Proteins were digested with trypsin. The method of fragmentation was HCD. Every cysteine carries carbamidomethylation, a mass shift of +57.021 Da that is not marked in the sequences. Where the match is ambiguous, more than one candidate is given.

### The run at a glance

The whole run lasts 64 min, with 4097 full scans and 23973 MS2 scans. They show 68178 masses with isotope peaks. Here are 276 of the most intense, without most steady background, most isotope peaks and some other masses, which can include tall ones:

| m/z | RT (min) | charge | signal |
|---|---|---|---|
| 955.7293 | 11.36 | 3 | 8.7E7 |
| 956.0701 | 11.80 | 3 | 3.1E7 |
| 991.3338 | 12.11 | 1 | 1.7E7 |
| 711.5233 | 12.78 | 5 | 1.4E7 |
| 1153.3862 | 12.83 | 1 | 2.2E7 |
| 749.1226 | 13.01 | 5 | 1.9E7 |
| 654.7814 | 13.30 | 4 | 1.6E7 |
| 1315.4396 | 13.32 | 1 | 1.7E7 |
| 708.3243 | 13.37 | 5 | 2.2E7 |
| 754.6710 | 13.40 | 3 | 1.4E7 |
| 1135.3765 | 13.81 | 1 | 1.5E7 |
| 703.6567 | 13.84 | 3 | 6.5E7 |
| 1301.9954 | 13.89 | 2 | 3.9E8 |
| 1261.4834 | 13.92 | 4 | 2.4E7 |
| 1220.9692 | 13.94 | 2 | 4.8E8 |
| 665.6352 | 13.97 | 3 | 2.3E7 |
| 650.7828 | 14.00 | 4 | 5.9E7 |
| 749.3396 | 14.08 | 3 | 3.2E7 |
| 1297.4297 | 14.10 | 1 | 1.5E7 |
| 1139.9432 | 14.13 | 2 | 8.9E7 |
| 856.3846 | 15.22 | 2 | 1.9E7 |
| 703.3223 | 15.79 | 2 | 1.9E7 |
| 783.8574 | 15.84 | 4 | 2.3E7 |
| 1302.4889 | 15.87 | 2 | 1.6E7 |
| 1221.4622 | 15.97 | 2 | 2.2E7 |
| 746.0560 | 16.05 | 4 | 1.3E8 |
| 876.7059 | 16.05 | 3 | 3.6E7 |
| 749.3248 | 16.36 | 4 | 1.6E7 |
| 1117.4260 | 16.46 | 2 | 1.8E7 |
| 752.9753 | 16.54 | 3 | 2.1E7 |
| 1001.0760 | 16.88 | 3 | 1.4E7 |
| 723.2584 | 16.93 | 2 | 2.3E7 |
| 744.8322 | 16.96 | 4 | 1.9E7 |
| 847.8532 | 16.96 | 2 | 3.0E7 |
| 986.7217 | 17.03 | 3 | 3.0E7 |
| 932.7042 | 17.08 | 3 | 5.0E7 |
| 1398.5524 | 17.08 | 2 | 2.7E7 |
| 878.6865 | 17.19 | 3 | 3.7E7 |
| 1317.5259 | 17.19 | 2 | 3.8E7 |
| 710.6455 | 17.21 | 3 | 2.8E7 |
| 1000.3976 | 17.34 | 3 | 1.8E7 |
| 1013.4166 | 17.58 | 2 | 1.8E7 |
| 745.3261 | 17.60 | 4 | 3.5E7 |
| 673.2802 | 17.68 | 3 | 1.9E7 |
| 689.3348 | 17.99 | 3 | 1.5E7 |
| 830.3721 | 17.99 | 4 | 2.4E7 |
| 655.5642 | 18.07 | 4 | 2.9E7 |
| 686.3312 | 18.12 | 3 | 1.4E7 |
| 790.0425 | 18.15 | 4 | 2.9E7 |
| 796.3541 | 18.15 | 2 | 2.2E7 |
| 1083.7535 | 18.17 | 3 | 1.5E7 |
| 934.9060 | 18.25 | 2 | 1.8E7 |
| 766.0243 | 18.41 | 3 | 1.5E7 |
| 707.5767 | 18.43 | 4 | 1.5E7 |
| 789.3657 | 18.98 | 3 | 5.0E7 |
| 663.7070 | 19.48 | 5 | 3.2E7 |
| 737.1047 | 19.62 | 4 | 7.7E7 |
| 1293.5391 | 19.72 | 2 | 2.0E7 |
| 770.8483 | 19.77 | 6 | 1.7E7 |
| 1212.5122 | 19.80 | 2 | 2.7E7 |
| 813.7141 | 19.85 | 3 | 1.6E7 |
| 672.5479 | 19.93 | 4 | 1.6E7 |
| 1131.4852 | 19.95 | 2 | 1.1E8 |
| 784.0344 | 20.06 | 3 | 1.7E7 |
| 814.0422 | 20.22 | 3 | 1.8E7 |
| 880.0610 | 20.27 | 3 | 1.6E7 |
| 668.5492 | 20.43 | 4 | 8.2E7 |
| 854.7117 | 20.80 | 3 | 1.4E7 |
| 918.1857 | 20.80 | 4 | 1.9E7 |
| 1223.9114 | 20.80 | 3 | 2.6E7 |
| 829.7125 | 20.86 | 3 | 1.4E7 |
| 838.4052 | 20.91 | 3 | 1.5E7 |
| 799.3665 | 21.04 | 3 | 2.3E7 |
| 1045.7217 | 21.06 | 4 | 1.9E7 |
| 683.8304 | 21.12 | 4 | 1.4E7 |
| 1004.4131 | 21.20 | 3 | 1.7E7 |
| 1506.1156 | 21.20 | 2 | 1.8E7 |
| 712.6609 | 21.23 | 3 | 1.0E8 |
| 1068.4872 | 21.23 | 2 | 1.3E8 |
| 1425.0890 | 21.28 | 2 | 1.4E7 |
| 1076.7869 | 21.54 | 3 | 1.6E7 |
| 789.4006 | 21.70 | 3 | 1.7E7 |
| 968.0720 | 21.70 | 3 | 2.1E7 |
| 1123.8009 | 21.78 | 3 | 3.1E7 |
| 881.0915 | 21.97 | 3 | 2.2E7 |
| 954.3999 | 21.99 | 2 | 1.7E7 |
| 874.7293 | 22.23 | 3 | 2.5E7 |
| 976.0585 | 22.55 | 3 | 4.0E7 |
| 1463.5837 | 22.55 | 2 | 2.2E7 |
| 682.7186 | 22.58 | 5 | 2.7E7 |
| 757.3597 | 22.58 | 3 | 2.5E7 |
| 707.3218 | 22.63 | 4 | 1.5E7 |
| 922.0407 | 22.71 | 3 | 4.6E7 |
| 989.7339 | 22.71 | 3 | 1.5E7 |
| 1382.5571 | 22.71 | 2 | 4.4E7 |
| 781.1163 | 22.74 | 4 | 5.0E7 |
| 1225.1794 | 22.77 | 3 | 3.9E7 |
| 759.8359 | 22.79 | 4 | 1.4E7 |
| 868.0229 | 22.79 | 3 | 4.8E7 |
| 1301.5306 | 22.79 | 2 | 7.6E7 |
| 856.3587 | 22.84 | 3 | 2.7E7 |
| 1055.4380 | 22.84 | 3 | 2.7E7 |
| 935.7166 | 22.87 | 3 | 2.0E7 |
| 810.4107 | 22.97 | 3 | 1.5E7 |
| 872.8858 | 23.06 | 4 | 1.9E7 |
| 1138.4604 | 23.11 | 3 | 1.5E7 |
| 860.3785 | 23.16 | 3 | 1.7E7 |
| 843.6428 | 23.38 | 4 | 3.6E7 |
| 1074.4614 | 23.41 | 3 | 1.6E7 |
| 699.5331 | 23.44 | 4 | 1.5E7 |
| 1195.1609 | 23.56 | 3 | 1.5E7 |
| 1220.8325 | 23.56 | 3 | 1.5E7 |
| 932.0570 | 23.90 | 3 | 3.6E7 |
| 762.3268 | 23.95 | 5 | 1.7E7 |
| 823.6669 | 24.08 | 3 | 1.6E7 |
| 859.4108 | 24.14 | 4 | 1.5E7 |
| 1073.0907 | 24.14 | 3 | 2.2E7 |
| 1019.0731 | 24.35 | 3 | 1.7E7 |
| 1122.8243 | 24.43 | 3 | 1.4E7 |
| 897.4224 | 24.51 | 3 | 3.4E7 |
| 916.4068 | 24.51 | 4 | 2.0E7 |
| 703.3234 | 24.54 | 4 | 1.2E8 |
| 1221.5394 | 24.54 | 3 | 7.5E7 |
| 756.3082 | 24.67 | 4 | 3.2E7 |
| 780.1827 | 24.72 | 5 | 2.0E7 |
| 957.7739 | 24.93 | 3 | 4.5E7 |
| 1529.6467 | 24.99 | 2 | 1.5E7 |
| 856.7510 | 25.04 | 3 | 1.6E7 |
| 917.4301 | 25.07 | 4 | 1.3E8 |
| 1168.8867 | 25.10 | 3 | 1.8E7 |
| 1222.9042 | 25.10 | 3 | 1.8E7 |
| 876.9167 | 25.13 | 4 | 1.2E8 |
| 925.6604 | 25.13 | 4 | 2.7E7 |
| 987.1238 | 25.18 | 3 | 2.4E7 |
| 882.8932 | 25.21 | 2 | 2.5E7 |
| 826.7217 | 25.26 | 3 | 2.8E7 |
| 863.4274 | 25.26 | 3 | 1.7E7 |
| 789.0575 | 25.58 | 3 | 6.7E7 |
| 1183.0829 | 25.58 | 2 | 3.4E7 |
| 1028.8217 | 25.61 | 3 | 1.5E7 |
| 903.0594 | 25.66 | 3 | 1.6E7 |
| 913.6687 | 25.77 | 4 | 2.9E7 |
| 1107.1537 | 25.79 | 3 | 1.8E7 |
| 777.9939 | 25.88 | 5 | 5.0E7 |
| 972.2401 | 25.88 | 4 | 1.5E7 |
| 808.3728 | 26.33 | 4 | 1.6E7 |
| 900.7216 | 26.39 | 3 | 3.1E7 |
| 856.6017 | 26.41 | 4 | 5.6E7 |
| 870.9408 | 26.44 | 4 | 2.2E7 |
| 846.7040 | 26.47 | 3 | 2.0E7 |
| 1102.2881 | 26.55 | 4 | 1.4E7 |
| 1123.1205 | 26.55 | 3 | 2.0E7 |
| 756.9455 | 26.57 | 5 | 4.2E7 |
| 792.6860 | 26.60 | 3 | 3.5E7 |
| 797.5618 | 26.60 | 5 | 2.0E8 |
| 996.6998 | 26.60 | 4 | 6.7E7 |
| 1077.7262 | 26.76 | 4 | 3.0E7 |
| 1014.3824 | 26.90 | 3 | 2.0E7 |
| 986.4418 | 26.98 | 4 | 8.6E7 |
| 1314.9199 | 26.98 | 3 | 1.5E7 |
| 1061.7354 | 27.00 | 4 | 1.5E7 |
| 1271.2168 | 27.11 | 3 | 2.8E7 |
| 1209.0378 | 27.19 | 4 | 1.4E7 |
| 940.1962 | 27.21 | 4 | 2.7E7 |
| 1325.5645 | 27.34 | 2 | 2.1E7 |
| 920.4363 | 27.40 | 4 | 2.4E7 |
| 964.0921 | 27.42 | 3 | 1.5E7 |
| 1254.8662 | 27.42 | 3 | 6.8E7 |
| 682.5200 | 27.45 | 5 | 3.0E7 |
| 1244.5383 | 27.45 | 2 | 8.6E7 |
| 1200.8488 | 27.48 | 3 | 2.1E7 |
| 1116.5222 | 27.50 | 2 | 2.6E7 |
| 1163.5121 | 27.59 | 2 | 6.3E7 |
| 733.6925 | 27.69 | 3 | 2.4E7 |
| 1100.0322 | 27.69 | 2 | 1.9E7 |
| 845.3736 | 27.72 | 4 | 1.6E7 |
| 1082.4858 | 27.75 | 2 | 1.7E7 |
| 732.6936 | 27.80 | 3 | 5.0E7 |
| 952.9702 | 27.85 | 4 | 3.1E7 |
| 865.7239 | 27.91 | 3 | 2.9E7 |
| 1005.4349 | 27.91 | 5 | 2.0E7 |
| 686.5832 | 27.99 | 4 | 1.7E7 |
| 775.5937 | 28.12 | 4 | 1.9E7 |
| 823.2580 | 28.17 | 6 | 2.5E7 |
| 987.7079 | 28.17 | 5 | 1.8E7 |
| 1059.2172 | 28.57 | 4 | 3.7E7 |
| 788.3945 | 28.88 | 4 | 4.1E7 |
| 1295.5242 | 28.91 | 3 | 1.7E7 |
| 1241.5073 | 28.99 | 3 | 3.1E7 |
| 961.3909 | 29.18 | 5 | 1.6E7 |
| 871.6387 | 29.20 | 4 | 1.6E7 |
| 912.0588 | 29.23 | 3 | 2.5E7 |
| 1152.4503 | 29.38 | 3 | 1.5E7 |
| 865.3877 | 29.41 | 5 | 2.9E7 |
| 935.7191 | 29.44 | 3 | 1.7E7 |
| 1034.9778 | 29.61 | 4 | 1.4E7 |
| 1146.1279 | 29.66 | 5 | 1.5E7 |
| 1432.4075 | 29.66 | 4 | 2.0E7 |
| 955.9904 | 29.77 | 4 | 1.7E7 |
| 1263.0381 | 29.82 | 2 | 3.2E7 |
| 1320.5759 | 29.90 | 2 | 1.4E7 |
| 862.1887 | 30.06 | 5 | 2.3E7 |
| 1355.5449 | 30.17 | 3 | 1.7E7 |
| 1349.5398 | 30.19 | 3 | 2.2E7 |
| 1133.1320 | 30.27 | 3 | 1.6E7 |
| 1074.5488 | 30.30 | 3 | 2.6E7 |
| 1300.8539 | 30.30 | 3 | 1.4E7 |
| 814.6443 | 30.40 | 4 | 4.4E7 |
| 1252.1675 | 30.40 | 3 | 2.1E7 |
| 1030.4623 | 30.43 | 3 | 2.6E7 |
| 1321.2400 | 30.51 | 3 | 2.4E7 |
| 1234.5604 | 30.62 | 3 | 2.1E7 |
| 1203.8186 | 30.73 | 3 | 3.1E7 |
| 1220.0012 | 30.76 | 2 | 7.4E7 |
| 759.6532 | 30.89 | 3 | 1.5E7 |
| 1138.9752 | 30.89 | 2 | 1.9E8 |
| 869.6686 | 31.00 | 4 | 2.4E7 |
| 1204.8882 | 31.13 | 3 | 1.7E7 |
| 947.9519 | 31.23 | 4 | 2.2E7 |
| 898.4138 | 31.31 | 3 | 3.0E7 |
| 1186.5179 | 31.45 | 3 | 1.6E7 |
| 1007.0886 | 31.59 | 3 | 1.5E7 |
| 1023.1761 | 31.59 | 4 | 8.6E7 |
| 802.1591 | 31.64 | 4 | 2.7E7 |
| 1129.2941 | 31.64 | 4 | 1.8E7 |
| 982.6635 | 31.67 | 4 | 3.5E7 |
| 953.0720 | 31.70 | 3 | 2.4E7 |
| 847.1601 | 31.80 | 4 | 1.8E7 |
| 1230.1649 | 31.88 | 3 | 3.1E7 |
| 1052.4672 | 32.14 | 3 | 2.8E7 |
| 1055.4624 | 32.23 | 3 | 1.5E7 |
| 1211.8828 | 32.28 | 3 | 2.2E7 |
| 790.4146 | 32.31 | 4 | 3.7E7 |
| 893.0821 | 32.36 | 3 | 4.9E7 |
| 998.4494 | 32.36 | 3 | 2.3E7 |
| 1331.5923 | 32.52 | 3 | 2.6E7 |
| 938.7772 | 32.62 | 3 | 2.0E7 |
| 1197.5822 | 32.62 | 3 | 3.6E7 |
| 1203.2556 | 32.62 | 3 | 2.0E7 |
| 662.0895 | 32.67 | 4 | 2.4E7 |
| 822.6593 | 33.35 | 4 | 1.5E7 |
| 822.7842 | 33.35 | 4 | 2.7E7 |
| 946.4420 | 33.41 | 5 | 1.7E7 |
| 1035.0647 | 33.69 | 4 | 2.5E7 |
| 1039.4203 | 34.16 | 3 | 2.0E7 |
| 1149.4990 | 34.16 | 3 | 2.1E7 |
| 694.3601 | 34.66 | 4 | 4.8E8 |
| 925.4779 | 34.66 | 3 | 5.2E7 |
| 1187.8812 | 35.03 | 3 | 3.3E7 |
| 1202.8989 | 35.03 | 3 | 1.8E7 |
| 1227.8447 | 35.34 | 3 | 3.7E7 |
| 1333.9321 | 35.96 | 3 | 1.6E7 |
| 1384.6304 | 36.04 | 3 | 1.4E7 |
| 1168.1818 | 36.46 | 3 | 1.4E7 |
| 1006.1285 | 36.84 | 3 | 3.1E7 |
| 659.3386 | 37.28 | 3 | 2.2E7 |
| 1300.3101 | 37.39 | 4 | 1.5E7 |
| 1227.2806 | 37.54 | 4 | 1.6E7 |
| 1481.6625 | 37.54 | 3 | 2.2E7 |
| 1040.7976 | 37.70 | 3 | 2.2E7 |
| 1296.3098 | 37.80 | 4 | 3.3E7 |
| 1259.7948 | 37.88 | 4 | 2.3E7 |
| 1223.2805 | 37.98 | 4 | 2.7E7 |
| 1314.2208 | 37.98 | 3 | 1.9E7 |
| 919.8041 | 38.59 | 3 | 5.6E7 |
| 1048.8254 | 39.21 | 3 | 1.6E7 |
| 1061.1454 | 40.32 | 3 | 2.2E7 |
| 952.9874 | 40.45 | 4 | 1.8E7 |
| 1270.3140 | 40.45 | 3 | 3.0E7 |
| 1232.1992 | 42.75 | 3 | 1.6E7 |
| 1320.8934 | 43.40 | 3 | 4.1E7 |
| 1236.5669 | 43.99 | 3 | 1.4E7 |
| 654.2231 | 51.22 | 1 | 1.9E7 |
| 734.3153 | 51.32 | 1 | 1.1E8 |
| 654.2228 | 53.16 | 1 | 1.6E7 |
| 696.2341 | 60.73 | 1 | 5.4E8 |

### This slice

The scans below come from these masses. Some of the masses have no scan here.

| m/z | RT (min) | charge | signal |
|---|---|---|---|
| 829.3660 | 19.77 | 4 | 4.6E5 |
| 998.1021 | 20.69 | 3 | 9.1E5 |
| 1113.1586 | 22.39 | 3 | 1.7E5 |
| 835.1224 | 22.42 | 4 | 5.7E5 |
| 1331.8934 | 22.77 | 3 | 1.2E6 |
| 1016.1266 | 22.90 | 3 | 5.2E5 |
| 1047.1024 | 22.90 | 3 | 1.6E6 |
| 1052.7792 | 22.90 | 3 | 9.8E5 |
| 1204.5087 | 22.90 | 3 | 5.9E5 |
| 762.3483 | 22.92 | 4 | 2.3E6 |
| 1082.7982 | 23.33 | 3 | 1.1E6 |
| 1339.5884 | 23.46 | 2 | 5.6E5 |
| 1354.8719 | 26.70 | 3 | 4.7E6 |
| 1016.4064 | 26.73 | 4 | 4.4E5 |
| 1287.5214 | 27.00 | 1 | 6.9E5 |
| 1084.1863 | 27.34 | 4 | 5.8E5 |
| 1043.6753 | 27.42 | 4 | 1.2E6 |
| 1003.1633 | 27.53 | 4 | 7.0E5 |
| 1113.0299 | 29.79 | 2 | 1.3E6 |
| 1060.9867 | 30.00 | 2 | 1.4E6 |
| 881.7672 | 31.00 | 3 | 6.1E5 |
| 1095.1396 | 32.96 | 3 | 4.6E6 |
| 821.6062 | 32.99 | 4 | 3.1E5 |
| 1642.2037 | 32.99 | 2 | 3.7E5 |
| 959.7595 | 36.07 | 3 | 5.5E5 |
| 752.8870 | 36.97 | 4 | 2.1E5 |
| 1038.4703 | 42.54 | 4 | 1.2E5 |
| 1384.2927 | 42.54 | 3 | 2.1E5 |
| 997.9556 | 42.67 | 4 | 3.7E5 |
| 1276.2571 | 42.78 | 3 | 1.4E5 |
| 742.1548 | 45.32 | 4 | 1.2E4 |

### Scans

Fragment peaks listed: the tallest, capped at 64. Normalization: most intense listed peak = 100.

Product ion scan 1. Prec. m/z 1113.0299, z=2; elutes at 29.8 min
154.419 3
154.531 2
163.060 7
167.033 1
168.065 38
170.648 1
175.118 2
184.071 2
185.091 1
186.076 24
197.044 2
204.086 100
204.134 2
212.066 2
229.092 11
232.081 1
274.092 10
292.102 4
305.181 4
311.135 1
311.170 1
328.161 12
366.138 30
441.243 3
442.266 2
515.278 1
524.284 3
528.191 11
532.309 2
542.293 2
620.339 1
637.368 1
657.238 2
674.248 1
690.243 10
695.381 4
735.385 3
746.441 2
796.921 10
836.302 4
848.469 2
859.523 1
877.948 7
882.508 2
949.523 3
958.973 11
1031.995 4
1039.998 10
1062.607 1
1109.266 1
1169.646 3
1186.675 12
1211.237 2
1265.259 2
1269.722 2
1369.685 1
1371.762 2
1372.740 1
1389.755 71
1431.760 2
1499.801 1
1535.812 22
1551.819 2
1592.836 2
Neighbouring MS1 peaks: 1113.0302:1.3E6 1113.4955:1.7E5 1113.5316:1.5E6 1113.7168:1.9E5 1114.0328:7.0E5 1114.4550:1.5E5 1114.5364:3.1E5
Possible identities:
#1 NNVITLNITGK plus an N-glycan near 1038 Da; its composition is open 90%
What each peak is:
ion	m/z
y(2)	204.134
y(3)	305.181
y(5)	532.309
y(7)	746.441
y(8)	859.523
b(2)	229.092
b(3)	328.161
b(4)	441.243
b(5)	542.293
b(8)	882.508
y(5)-17	515.278
b(2)-17	212.066
b(3)-17	311.135
b(5)-18	524.284
b(6)-18	637.368
oxonium HexNAc-2H2O	168.065
oxonium HexNAc-H2O	186.076
oxonium HexNAc	204.086
oxonium HexHexNAc	366.138
oxonium Hex2HexNAc	528.191
Y1^2+	695.381
Y2^2+	796.921
Y3^2+	877.948
Y4^2+	958.973
Y5^2+	1039.998
Y0	1186.675
Y1	1389.755
Y1+Fuc	1535.812
Y2	1592.836
int ITLN	442.266

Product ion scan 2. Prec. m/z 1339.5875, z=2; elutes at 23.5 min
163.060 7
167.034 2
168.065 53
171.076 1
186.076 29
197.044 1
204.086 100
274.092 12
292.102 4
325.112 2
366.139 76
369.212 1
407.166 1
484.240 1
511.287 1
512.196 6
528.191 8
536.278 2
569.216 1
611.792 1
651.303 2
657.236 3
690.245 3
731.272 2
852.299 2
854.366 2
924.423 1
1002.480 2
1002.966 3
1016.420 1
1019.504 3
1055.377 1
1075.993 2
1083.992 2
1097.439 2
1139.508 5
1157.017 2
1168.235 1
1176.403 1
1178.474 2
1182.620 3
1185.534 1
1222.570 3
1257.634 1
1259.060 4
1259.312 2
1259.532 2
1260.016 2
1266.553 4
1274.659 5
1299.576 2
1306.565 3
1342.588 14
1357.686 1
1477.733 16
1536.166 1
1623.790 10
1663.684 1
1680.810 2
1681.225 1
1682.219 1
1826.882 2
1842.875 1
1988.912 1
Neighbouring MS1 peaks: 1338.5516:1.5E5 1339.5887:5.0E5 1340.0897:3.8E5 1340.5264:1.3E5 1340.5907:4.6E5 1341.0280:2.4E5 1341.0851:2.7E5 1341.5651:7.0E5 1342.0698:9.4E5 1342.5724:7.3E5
Possible identities:
#1 AAIPSALDTNSSK with an N-glycan of about 1404 Da, composition not settled 90%
What each peak is:
ion	m/z
y(5)	536.278
y(6)	651.303
y(10)	1019.504
b(6)	511.287
y(10)-17	1002.480
oxonium HexNAc-2H2O	168.065
oxonium HexNAc-H2O	186.076
oxonium HexNAc	204.086
oxonium HexHexNAc	366.139
oxonium HexHexNAcFuc	512.196
oxonium Hex2HexNAc	528.191
Y4^2+	1002.966
Y5^2+	1083.992
Y0	1274.659
Y1	1477.733
Y1+Fuc	1623.790
Y2	1680.810
Y2+Fuc	1826.882
Y3	1842.875
int AIPS	369.212
int PSALD	484.240

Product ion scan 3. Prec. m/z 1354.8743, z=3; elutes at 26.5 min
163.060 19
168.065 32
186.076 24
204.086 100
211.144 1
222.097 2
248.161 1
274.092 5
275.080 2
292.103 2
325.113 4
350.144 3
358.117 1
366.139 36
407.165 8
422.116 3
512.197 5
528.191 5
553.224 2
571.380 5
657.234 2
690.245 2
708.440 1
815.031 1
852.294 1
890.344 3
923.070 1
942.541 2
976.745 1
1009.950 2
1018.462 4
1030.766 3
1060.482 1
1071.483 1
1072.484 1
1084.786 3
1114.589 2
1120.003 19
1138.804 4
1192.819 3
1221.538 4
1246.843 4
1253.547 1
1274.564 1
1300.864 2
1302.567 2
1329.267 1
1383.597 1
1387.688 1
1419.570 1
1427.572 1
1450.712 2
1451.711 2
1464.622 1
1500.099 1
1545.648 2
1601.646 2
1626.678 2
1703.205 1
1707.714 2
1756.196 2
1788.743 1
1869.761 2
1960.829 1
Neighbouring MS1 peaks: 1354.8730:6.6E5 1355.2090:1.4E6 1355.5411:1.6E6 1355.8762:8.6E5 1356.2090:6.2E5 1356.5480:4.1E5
Possible identities:
#1 CNM[Oxidation]INGTDGDSFHPLITK carrying about 2027 Da of N-glycan of unsettled composition 90%
What each peak is:
ion	m/z
y(2)	248.161
y(5)	571.380
y(6)	708.440
y(8)	942.541
y(10)	1114.589
y(13)	1387.688
b(2)	275.080
b(3)	422.116
b(3)-64	358.117
oxonium HexNAc-2H2O	168.065
oxonium HexNAc-H2O	186.076
oxonium HexNAc	204.086
oxonium HexHexNAc	366.139
oxonium Hex2HexNAc	528.191
Y5^3+	976.745
Y0^2+	1018.462
Y1^2+	1120.003
Y2^2+	1221.538
Y3^2+	1302.567
Y4^2+	1383.597
Y5^2+	1464.622
int PL	211.144

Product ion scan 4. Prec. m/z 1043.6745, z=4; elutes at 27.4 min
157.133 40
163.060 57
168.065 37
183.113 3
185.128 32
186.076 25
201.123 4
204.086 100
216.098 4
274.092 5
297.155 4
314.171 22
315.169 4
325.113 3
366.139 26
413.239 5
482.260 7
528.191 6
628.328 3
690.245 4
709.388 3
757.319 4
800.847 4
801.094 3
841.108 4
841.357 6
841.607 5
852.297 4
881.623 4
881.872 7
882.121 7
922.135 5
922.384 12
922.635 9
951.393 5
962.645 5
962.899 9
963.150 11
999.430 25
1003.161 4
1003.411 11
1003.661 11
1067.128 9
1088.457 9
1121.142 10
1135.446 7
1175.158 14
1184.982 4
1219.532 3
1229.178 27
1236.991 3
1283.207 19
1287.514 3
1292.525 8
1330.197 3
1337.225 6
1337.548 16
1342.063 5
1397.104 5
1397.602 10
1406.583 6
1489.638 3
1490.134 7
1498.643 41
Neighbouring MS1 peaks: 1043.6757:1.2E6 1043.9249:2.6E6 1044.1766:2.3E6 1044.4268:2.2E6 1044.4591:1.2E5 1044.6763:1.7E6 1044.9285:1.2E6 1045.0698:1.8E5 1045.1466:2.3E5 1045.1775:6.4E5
Possible identities:
#1 ALEVNTVTCQLN[Glycan:HexNAc2Hex6]CSDHGHCDSFTK 90%
What each peak is:
ion	m/z
y(4)	482.260
y(6)	757.319
y(8)	951.393
y(9)	1088.457
b(2)	185.128
b(3)	314.171
b(4)	413.239
b(6)	628.328
b(7)-18	709.388
a(2)	157.133
oxonium HexNAc-2H2O	168.065
oxonium HexNAc-H2O	186.076
oxonium HexNAc	204.086
oxonium HexHexNAc	366.139
oxonium Hex2HexNAc	528.191
Y3^4+	841.108
Y4^4+	881.623
Y5^4+	922.135
Y1^3+	999.430
Y2^3+	1067.128
Y3^3+	1121.142
Y4^3+	1175.158
Y5^3+	1229.178
Y0^2+	1397.104
Y1^2+	1498.643
int TV-18	183.113
int TV	201.123
int NT	216.098
Y3^4+ iso1	841.357
Y3^4+ iso2	841.607
Y4^4+ iso1	881.872
Y4^4+ iso2	882.121
Y5^4+ iso1	922.384
Y5^4+ iso2	922.635
Y0^2+ iso1	1397.602

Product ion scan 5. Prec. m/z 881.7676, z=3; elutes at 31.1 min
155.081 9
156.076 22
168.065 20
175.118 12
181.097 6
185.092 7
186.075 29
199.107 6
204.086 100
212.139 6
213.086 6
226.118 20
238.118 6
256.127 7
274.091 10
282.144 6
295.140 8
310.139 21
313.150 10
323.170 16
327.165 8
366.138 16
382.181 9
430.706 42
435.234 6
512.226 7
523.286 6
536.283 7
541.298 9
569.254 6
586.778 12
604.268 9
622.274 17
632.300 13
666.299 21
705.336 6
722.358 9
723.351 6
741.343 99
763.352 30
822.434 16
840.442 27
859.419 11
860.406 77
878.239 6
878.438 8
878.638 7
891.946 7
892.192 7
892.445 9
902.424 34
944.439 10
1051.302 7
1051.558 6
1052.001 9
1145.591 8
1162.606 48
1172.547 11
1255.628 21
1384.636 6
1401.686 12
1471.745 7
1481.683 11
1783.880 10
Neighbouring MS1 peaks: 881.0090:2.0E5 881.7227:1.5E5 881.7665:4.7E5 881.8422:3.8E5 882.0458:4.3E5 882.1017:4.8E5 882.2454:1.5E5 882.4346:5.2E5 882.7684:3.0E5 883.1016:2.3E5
Possible identities:
#1 ATLGPTPTTPPQPPDPSQPPPGPMQH 90%
What each peak is:
ion	m/z
y(1)	156.076
y(4)	512.226
y(5)	569.254
y(6)	666.299
y(7)	763.352
y(7)^2+	382.181
y(8)	860.406
y(8)^2+	430.706
y(11)	1172.547
y(11)^2+	586.778
y(13)	1384.636
y(14)	1481.683
y(14)^2+	741.343
y(17)^2+	902.424
y(20)^2+	1052.001
b(6)	541.298
b(9)	840.442
b(12)	1162.606
b(15)	1471.745
b(18)	1783.880
y(18)-17^2+	944.439
b(2)-18	155.081
b(6)-18	523.286
b(9)-18	822.434
b(12)-17	1145.591
int PT-18	181.097
int PS	185.092
int PT	199.107
int PD	213.086
int PQ	226.118
int GPT-18	238.118
int GPT	256.127
int PSQ-18	295.140
int PPD	310.139
int PSQ	313.150
int PPQ	323.170
int PPQPPD	632.300

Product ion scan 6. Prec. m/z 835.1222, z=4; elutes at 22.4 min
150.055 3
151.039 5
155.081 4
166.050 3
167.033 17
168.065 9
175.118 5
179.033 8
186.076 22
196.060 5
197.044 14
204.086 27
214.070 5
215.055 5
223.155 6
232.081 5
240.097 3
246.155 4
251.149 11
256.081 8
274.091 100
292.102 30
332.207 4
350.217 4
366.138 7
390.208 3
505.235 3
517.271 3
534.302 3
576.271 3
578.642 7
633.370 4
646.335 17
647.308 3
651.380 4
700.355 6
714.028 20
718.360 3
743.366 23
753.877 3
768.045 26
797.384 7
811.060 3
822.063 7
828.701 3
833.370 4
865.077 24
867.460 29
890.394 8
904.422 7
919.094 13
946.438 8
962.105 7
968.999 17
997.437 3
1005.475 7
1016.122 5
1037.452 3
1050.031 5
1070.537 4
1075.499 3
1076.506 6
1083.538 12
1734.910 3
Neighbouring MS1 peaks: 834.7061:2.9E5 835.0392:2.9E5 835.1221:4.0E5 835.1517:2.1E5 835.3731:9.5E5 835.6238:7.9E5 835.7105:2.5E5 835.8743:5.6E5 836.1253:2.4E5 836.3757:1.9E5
Possible identities:
#1 HLVTTVPKDPEAAEAR with O-linked sugar of composition HexNAc2Hex2NeuAc3 (+1603.551 Da); the site is not settled 90%
What each peak is:
ion	m/z
y(1)	175.118
y(2)	246.155
y(5)	517.271
y(7)	743.366
y(10)	1083.538
b(2)	251.149
b(3)	350.217
b(6)	651.380
b(3)-18	332.207
b(5)-18	534.302
b(6)-18	633.370
a(2)	223.155
oxonium HexNAc-2H2O	168.065
oxonium HexNAc-H2O	186.076
oxonium HexNAc	204.086
oxonium NeuAc-H2O	274.091
oxonium NeuAc	292.102
oxonium HexHexNAc	366.138
Y0^3+	578.642
Y1^3+	646.335
Y0^2+	867.460
Y1^2+	968.999

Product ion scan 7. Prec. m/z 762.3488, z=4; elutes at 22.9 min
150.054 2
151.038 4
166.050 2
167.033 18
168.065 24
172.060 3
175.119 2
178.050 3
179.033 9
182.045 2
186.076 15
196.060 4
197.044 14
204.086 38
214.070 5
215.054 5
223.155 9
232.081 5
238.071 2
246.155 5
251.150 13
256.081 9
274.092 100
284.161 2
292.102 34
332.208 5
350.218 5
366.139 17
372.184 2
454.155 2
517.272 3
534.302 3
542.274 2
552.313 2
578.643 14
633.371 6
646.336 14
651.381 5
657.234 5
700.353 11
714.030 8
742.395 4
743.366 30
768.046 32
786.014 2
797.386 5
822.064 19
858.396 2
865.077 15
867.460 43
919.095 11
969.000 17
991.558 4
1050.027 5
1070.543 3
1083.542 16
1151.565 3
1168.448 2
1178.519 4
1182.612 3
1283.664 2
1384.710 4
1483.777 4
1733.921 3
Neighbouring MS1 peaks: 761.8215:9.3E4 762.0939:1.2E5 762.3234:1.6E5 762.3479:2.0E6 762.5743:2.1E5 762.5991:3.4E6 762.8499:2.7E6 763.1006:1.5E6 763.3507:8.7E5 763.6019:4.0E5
Possible identities:
#1 HLVTTVPKDPEAAEAR with O-linked sugar of composition HexNAc2Hex2NeuAc2 (+1312.455 Da) (unlocalised) 90%
What each peak is:
ion	m/z
y(1)	175.119
y(2)	246.155
y(5)	517.272
y(7)	743.366
y(7)^2+	372.184
y(8)	858.396
y(10)	1083.542
y(10)^2+	542.274
y(11)	1182.612
y(12)	1283.664
y(13)	1384.710
y(14)	1483.777
y(14)^2+	742.395
b(2)	251.150
b(3)	350.218
b(5)	552.313
b(6)	651.381
b(9)	991.558
b(3)-18	332.208
b(5)-18	534.302
b(6)-18	633.371
a(2)	223.155
oxonium HexNAc-2H2O	168.065
oxonium HexNAc-H2O	186.076
oxonium HexNAc	204.086
oxonium NeuAc-H2O	274.092
oxonium NeuAc	292.102
oxonium HexHexNAc	366.139
Y0^3+	578.643
Y1^3+	646.336
oxonium HexHexNAcNeuAc	657.234
Y0^2+	867.460
Y1^2+	969.000
Y0	1733.921

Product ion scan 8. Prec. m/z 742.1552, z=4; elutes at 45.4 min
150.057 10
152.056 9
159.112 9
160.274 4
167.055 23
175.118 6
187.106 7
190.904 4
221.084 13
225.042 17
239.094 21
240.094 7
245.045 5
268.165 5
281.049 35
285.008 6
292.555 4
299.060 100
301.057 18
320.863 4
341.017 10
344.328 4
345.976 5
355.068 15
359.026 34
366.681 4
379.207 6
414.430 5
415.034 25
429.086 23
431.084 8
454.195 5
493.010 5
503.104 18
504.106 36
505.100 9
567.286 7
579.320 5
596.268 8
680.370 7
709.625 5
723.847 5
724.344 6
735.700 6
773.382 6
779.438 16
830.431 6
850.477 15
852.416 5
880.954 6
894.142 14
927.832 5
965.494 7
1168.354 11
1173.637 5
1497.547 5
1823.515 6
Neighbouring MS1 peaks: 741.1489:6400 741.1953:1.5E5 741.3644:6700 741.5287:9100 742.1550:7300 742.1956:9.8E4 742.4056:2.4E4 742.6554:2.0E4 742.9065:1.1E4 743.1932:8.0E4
Possible identities:
#1 VSVPTHPEAVGDASLTVVKLLASDAGLYR 60%
#2 something unlisted 40%
What each peak is:
ion	m/z
y(1)	175.118
y(5)	579.320
y(8)	852.416
y(9)	965.494
y(26)^3+	894.142
b(2)	187.106
b(3)-18	268.165
a(2)	159.112

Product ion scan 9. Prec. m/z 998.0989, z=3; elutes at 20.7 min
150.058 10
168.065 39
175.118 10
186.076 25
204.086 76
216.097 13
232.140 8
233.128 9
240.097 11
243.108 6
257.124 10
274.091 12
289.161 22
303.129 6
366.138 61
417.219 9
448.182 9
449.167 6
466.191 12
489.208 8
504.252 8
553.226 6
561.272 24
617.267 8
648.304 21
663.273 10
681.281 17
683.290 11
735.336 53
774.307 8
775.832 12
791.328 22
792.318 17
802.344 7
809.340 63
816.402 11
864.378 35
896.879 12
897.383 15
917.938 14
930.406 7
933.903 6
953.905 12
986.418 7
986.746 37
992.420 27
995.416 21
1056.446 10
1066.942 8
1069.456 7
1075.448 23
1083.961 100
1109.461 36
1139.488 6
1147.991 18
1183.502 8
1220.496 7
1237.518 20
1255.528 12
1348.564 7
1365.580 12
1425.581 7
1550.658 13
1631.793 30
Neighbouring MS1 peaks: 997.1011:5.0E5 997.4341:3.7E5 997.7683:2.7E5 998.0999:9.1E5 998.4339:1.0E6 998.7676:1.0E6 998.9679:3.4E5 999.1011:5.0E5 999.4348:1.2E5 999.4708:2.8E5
Possible identities: unidentified

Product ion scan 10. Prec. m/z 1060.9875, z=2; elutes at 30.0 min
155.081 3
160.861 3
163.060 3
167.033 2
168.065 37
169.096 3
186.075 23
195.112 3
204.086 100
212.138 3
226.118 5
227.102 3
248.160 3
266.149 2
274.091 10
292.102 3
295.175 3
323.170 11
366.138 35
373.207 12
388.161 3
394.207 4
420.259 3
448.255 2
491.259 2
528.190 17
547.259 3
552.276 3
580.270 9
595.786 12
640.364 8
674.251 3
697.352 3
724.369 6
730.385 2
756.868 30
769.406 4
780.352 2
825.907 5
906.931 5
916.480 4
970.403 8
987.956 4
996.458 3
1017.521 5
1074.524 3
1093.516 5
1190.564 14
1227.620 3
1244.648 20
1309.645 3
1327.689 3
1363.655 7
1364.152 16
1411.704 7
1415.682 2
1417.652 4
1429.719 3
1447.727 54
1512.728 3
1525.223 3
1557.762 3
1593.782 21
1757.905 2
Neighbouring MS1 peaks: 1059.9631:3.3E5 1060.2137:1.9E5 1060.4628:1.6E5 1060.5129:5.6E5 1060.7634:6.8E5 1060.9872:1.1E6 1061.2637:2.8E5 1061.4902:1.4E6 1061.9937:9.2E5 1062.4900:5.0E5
Possible identities:
#1 NLTFEGPLPEK carrying about 876 Da of N-glycan of unsettled composition 90%
What each peak is:
ion	m/z
y(3)	373.207
y(6)	640.364
y(7)	769.406
y(8)	916.480
y(9)	1017.521
oxonium HexNAc-2H2O	168.065
oxonium HexNAc-H2O	186.075
oxonium HexNAc	204.086
oxonium HexHexNAc	366.138
oxonium Hex2HexNAc	528.190
Y1^2+	724.369
Y2^2+	825.907
Y3^2+	906.931
Y4^2+	987.956
Y0	1244.648
Y1	1447.727
Y1+Fuc	1593.782
int GP	155.081
int PE	227.102

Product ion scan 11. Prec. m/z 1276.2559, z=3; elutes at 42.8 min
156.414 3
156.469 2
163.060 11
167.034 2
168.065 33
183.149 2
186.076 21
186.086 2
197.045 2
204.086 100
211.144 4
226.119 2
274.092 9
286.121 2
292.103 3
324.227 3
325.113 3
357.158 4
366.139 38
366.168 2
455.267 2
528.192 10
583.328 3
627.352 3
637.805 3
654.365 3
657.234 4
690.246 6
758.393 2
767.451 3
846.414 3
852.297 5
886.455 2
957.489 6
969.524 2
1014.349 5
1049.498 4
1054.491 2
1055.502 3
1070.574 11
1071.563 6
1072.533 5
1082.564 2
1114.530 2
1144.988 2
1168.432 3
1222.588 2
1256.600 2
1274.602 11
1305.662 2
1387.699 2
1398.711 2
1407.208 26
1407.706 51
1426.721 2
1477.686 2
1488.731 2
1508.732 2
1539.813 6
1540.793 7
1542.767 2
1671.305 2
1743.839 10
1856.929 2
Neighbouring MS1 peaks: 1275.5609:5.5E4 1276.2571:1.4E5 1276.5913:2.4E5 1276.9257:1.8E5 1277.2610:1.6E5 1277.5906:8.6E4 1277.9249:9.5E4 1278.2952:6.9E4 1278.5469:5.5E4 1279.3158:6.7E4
Possible identities:
#1 MATPLLMQALPMGALPQGPMQNATK plus an N-glycan near 1216 Da; its composition is open 90%
What each peak is:
ion	m/z
y(8)	846.414
b(6)	627.352
b(7)	758.393
b(8)	886.455
b(9)	957.489
b(10)	1070.574
b(14)	1426.721
b(15)	1539.813
y(10)-17	1054.491
b(3)-18	286.121
oxonium HexNAc-2H2O	168.065
oxonium HexNAc-H2O	186.076
oxonium HexNAc	204.086
oxonium HexHexNAc	366.139
oxonium Hex2HexNAc	528.192
Y0^2+	1305.662
Y1^2+	1407.208
Y2^2+	1508.732
int PL-28	183.149
int QG	186.086
int PL	211.144
int PQ	226.119
int PLL	324.227
int PMQ	357.158
int PLLM	455.267
int PLLMQ	583.328
int PLLMQA	654.365
Y1^2+ iso1	1407.706

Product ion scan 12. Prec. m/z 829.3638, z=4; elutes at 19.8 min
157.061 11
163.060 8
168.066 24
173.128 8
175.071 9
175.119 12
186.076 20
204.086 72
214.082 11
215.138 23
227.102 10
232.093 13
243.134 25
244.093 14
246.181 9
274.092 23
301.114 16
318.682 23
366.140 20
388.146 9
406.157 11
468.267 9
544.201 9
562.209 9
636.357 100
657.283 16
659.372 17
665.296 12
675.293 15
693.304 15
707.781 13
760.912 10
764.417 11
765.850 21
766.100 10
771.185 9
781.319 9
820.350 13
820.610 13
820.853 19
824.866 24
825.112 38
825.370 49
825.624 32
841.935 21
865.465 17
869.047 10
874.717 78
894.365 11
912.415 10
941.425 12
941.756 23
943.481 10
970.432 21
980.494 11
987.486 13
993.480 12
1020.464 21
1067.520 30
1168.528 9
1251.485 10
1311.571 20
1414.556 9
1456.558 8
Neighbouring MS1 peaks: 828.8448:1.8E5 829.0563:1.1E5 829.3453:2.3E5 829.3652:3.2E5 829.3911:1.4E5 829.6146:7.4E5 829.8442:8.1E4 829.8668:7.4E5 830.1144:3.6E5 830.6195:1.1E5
Possible identities:
#1 SGSSSSSIPESQSNHSN[Deamidated]QSDSGVSDTQPAGHVR 40%
#2 SGSSSSSIPESQSN[Deamidated]HSNQSDSGVSDTQPAGHVR 40%
#3 SGSSSSSIPESQ[Deamidated]SNHSNQSDSGVSDTQPAGHVR 5%
#4 SGSSSSSIPESQSNHSNQ[Deamidated]SDSGVSDTQPAGHVR 5%
Localization is not certain.
What each peak is under the best match:
ion	m/z
y(1)	175.119
y(4)	468.267
y(6)	636.357
y(6)^2+	318.682
y(7)	764.417
y(8)	865.465
y(9)	980.494
y(10)	1067.520
y(25)^2+	1311.571
y(25)^3+	874.717
y(26)^3+	912.415
y(27)^3+	941.425
y(28)^3+	970.432
b(3)	232.093
b(5)	406.157
b(8)	693.304
b(3)-18	214.082
b(4)-18	301.114
b(5)-18	388.146
b(7)-18	562.209
b(8)-18	675.293
parent-18^4+	824.866
parent-17^4+	825.112
int SS-18	157.061
int SS	175.071
int PE	227.102
int N[Deamidated]Q	244.093
parent-17^4+ iso1	825.370
parent-17^4+ iso2	825.624
y(27)^3+ iso1	941.756

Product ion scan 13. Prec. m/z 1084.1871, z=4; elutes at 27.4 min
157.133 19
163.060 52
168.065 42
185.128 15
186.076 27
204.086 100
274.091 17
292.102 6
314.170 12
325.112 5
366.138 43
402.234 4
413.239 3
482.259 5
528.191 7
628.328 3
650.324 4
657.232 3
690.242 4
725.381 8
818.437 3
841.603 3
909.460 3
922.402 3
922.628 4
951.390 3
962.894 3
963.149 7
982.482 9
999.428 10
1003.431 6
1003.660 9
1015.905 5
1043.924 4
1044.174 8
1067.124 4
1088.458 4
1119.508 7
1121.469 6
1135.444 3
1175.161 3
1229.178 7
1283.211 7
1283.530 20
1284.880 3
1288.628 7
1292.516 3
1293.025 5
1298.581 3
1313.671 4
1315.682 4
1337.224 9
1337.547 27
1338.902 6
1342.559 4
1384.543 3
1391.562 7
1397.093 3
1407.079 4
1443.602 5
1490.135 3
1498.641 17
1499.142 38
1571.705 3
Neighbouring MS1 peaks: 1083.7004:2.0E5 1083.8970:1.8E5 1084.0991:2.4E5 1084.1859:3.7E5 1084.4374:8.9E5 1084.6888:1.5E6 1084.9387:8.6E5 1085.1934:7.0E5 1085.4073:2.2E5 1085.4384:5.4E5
Possible identities:
#1 ALEVNTVTCQLNCSDHGHCDSFTK with an N-glycan of about 1541 Da, composition not settled 90%
What each peak is:
ion	m/z
y(4)	482.259
y(8)	951.390
y(9)	1088.458
b(2)	185.128
b(3)	314.170
b(4)	413.239
b(6)	628.328
a(2)	157.133
oxonium HexNAc-2H2O	168.065
oxonium HexNAc-H2O	186.076
oxonium HexNAc	204.086
oxonium HexHexNAc	366.138
oxonium Hex2HexNAc	528.191
Y1^3+	999.428
Y2^3+	1067.124
Y4^3+	1175.161
Y5^3+	1229.178
Y0^2+	1397.093
Y1^2+	1498.641
Y1^2+ iso1	1499.142

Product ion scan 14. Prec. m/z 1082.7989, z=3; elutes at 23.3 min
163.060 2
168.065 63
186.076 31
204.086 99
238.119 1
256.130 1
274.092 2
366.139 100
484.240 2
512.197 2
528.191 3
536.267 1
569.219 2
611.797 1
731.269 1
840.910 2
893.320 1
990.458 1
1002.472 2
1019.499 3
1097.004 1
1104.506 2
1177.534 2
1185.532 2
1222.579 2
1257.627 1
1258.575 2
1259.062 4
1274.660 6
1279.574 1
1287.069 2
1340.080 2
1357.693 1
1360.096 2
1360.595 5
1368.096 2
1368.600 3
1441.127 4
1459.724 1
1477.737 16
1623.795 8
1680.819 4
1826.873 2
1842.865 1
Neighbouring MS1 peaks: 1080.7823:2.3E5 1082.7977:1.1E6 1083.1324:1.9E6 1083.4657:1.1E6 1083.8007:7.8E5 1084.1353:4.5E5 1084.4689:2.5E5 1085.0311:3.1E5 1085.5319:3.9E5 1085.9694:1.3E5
Possible identities: no confident match

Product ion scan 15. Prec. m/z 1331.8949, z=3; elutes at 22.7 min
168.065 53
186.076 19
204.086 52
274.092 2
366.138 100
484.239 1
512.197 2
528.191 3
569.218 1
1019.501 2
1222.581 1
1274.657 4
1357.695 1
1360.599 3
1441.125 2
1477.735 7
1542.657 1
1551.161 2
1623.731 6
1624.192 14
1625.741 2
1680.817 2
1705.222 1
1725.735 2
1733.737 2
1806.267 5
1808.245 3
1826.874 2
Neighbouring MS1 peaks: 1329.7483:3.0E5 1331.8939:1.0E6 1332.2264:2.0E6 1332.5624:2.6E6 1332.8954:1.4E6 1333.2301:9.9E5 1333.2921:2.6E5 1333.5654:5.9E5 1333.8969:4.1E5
Possible identities: unknown

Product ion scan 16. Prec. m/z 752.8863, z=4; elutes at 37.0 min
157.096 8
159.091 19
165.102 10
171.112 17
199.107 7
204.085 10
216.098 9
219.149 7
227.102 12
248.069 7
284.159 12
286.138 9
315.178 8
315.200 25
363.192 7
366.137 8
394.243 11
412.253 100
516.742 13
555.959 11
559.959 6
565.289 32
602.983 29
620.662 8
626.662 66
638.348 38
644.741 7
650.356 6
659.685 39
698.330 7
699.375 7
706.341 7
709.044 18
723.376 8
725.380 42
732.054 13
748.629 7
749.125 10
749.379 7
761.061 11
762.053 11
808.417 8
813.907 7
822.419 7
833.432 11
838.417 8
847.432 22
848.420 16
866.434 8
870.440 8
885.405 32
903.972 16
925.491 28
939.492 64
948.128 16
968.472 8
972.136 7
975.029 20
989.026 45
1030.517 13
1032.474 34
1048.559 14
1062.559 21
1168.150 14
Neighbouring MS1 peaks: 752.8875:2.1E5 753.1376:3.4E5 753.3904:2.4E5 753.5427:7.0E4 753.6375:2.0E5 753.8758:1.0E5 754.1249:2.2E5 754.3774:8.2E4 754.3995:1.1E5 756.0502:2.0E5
Possible identities:
#1 GTRALEATTEHIRQELAVFCSPEPPAK 90%
What each peak is:
ion	m/z
y(3)	315.200
y(4)	412.253
y(6)	638.348
y(7)	725.380
y(7)^2+	363.192
y(8)	885.405
y(9)	1032.474
y(9)^2+	516.742
b(3)	315.178
b(7)	699.375
b(10)	1030.517
b(15)^2+	847.432
b(15)^3+	565.289
b(16)^2+	903.972
b(16)^3+	602.983
b(17)^2+	939.492
b(17)^3+	626.662
b(18)^2+	989.026
b(18)^3+	659.685
b(19)^2+	1062.559
b(20)^3+	762.053
b(23)^3+	866.434
y(4)-18	394.243
b(15)-18^2+	838.417
parent-17^4+	748.629
int AV	171.112
int PE-28	199.107
int PE	227.102
int CS	248.069

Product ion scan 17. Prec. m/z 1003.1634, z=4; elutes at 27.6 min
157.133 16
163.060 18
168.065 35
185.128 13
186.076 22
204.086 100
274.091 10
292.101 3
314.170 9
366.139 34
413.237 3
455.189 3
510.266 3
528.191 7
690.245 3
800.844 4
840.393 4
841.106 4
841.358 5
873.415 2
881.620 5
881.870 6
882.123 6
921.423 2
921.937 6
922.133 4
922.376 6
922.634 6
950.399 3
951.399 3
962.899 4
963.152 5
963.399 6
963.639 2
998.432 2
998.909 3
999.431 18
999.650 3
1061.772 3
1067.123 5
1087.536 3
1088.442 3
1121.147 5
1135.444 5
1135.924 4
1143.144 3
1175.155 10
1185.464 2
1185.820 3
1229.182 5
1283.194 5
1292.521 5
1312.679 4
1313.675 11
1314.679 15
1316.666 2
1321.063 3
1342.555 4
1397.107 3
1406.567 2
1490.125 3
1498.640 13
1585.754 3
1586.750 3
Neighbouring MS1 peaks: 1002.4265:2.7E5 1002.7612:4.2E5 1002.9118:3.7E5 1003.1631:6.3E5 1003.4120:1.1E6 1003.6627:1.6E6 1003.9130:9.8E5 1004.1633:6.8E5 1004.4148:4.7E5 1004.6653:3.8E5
Possible identities:
#1 ALEVNTVTCQLNCSDHGHCDSFTK, glycosylated (about 1216 Da of glycan, composition uncertain) 90%
What each peak is:
ion	m/z
y(8)	951.399
y(9)	1088.442
b(2)	185.128
b(3)	314.170
b(4)	413.237
y(10)-18	1185.464
a(2)	157.133
oxonium HexNAc-2H2O	168.065
oxonium HexNAc-H2O	186.076
oxonium HexNAc	204.086
oxonium HexHexNAc	366.139
oxonium Hex2HexNAc	528.191
Y3^4+	841.106
Y4^4+	881.620
Y5^4+	922.133
Y1^3+	999.431
Y2^3+	1067.123
Y3^3+	1121.147
Y4^3+	1175.155
Y5^3+	1229.182
Y0^2+	1397.107
Y1^2+	1498.640
Y3^4+ iso1	841.358
Y4^4+ iso1	881.870
Y4^4+ iso2	882.123
Y5^4+ iso1	922.376
Y5^4+ iso2	922.634

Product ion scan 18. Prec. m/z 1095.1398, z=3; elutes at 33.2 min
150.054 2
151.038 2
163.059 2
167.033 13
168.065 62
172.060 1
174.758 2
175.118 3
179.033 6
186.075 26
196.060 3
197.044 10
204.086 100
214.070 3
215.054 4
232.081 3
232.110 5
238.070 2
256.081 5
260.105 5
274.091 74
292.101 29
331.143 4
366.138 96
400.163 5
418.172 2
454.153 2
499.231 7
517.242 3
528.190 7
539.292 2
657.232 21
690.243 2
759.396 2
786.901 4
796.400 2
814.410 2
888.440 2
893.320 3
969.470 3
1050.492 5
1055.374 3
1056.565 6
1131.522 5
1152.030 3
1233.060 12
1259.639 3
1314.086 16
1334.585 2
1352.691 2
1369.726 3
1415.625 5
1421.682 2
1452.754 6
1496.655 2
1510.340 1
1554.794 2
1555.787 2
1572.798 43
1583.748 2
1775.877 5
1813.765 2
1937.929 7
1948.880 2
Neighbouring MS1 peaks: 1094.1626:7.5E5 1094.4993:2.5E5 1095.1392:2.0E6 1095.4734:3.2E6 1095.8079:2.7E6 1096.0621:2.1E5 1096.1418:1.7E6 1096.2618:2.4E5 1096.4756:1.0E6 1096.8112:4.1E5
Possible identities:
#1 CVASVPSIPGLN[Glycan:HexNAc4Hex5NeuAc1]R 90%
What each peak is:
ion	m/z
y(1)	175.118
b(2)	260.105
b(3)	331.143
b(4)	418.172
b(5)	517.242
b(8)	814.410
y(5)-17	539.292
b(4)-18	400.163
b(5)-18	499.231
b(8)-18	796.400
a(2)	232.110
oxonium HexNAc-2H2O	168.065
oxonium HexNAc-H2O	186.075
oxonium HexNAc	204.086
oxonium NeuAc-H2O	274.091
oxonium NeuAc	292.101
oxonium HexHexNAc	366.138
oxonium Hex2HexNAc	528.190
oxonium HexHexNAcNeuAc	657.232
Y1^2+	786.901
Y2^2+	888.440
Y3^2+	969.470
Y4^2+	1050.492
Y5^2+	1131.522
Y0	1369.726
Y1	1572.798
Y2	1775.877
Y3	1937.929

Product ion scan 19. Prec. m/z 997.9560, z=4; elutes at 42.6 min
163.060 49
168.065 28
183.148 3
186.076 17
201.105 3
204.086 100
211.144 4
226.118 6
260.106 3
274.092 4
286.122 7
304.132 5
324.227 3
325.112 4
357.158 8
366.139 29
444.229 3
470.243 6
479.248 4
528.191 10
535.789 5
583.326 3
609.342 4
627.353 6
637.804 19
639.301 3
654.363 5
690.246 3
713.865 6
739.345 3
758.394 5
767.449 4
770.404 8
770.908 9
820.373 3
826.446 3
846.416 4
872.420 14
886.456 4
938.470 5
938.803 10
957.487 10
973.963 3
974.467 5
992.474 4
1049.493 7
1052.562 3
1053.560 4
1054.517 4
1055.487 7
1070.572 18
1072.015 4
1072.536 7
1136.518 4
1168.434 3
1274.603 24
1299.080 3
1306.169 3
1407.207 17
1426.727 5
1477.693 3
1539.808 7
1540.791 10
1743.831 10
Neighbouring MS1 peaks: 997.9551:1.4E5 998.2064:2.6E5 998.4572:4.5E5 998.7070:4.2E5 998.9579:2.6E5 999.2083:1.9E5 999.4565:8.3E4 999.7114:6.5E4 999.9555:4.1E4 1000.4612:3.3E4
Possible identities: no peptide assigned

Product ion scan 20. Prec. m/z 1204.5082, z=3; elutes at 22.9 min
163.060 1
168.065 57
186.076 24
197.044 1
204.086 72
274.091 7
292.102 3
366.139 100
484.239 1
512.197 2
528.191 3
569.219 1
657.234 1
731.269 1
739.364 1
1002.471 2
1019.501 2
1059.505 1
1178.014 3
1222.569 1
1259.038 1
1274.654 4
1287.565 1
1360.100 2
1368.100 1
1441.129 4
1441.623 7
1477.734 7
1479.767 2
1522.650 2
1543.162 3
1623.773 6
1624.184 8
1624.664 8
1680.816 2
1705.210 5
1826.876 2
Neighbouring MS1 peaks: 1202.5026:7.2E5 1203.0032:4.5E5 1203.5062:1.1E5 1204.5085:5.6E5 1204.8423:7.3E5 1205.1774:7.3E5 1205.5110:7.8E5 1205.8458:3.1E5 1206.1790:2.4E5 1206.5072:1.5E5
Possible identities: not identified

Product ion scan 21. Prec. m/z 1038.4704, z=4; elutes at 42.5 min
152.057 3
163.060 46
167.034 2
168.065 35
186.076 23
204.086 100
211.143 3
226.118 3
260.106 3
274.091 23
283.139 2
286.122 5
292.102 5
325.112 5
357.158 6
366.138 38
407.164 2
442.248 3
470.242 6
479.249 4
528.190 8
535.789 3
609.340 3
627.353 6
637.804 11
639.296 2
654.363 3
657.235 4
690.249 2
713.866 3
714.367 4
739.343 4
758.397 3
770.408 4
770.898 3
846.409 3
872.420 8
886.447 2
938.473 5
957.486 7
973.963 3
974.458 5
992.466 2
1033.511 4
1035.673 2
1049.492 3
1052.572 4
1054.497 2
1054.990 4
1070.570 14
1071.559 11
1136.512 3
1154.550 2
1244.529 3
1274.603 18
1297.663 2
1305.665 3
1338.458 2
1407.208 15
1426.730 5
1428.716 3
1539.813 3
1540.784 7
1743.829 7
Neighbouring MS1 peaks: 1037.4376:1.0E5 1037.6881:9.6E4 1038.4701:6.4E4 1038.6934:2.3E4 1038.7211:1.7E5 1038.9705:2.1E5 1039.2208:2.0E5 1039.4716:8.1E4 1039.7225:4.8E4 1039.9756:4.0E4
Possible identities:
#1 MATPLLMQALPMGALPQGPMQNATK with an N-glycan of about 1541 Da, composition not settled 90%
What each peak is:
ion	m/z
y(8)	846.409
y(9)	974.458
y(15)	1540.784
y(15)^2+	770.898
b(6)	627.353
b(7)	758.397
b(8)	886.447
b(9)	957.486
b(10)	1070.570
b(14)	1426.730
b(15)	1539.813
y(10)-17	1054.497
b(3)-18	286.122
b(6)-18	609.340
b(10)-18	1052.572
oxonium HexNAc-2H2O	168.065
oxonium HexNAc-H2O	186.076
oxonium HexNAc	204.086
oxonium HexHexNAc	366.138
oxonium Hex2HexNAc	528.190
Y1^3+	938.473
Y0^2+	1305.665
Y1^2+	1407.208
int PL	211.143
int PQ	226.118
int MQ	260.106
int PQG	283.139
int PMQ	357.158
int PMGAL	470.242
int PQGPMQ	639.296
int PLLMQA	654.363

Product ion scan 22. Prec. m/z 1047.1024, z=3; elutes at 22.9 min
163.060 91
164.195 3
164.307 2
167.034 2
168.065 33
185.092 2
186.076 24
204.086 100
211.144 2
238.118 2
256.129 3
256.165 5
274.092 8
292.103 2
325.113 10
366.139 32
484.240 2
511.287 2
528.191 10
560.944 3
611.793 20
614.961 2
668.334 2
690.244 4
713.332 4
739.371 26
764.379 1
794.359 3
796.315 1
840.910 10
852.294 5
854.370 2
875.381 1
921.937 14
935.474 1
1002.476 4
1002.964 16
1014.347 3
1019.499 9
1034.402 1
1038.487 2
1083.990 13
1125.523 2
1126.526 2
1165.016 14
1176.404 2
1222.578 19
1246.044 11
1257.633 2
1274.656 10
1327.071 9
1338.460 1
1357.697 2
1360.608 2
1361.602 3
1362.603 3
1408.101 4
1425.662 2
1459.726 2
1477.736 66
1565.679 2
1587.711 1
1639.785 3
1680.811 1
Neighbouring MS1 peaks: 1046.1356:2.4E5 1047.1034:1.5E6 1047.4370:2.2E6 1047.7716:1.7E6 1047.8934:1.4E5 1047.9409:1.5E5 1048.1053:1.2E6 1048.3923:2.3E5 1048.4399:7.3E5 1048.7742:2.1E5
Possible identities: no peptide assigned

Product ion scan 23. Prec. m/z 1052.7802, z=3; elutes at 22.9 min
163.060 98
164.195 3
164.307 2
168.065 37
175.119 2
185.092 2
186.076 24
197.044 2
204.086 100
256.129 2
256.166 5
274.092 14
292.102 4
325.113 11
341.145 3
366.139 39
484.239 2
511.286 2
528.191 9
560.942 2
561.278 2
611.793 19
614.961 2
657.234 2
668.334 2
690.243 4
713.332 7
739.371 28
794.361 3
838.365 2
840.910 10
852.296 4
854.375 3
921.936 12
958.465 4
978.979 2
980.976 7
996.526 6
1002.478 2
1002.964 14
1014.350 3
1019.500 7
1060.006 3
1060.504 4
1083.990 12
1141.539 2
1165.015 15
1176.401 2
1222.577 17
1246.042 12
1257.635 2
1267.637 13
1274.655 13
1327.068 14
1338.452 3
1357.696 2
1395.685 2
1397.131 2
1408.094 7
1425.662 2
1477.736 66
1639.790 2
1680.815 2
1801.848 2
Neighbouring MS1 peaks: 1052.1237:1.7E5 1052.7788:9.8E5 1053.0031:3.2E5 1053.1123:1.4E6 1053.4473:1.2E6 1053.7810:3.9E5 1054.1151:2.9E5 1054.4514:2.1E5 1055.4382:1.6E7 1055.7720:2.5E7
Possible identities: none found

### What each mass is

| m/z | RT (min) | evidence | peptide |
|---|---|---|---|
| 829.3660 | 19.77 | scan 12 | SGSSSSSIPESQSNHSN[Deamidated]QSDSGVSDTQPAGHVR (site uncertain) |
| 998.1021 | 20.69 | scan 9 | unknown |
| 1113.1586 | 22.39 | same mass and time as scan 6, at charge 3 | HLVTTVPKDPEAAEAR plus O-linked sugar of composition HexNAc2Hex2NeuAc3 (+1603.551 Da), site not determined |
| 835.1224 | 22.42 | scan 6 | HLVTTVPKDPEAAEAR plus O-linked sugar of composition HexNAc2Hex2NeuAc3 (+1603.551 Da), site not determined |
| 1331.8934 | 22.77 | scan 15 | unknown |
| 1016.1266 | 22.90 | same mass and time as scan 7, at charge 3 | HLVTTVPKDPEAAEAR, carrying O-linked sugar of composition HexNAc2Hex2NeuAc2 (+1312.455 Da) at an undetermined site |
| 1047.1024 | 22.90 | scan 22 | unknown |
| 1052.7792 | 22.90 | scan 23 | unknown |
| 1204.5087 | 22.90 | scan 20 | unknown |
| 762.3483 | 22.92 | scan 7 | HLVTTVPKDPEAAEAR + O-linked sugar of composition HexNAc2Hex2NeuAc2 (+1312.455 Da) (site open) |
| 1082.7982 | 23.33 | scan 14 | unknown |
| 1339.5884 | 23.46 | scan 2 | AAIPSALDTNSSK, glycosylated (about 1404 Da of glycan, composition uncertain) |
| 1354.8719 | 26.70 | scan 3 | CNM[Oxidation]INGTDGDSFHPLITK plus an N-glycan near 2027 Da; its composition is open |
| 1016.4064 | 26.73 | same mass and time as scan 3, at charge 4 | CNM[Oxidation]INGTDGDSFHPLITK carrying about 2027 Da of N-glycan of unsettled composition |
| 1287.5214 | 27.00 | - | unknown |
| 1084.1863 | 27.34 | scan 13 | ALEVNTVTCQLNCSDHGHCDSFTK plus an N-glycan near 1541 Da; its composition is open |
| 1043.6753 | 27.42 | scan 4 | ALEVNTVTCQLN[Glycan:HexNAc2Hex6]CSDHGHCDSFTK |
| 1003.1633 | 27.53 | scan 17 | ALEVNTVTCQLNCSDHGHCDSFTK with an N-glycan of about 1216 Da, composition not settled |
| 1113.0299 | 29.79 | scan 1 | NNVITLNITGK plus an N-glycan near 1038 Da; its composition is open |
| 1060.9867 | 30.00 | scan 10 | NLTFEGPLPEK plus an N-glycan near 876 Da; its composition is open |
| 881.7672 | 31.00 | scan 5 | ATLGPTPTTPPQPPDPSQPPPGPMQH |
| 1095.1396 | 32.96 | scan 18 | CVASVPSIPGLN[Glycan:HexNAc4Hex5NeuAc1]R |
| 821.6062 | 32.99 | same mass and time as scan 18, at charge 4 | CVASVPSIPGLN[Glycan:HexNAc4Hex5NeuAc1]R |
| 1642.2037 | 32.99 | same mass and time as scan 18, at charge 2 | CVASVPSIPGLN[Glycan:HexNAc4Hex5NeuAc1]R |
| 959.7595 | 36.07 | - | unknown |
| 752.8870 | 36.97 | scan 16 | GTRALEATTEHIRQELAVFCSPEPPAK |
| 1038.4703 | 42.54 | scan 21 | MATPLLMQALPMGALPQGPMQNATK with an N-glycan of about 1541 Da, composition not settled |
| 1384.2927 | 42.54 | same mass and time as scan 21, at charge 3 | MATPLLMQALPMGALPQGPMQNATK carrying about 1541 Da of N-glycan of unsettled composition |
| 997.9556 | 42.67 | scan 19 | unknown |
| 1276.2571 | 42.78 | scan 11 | MATPLLMQALPMGALPQGPMQNATK, glycosylated (about 1216 Da of glycan, composition uncertain) |
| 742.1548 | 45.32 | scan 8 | VSVPTHPEAVGDASLTVVKLLASDAGLYR (uncertain) |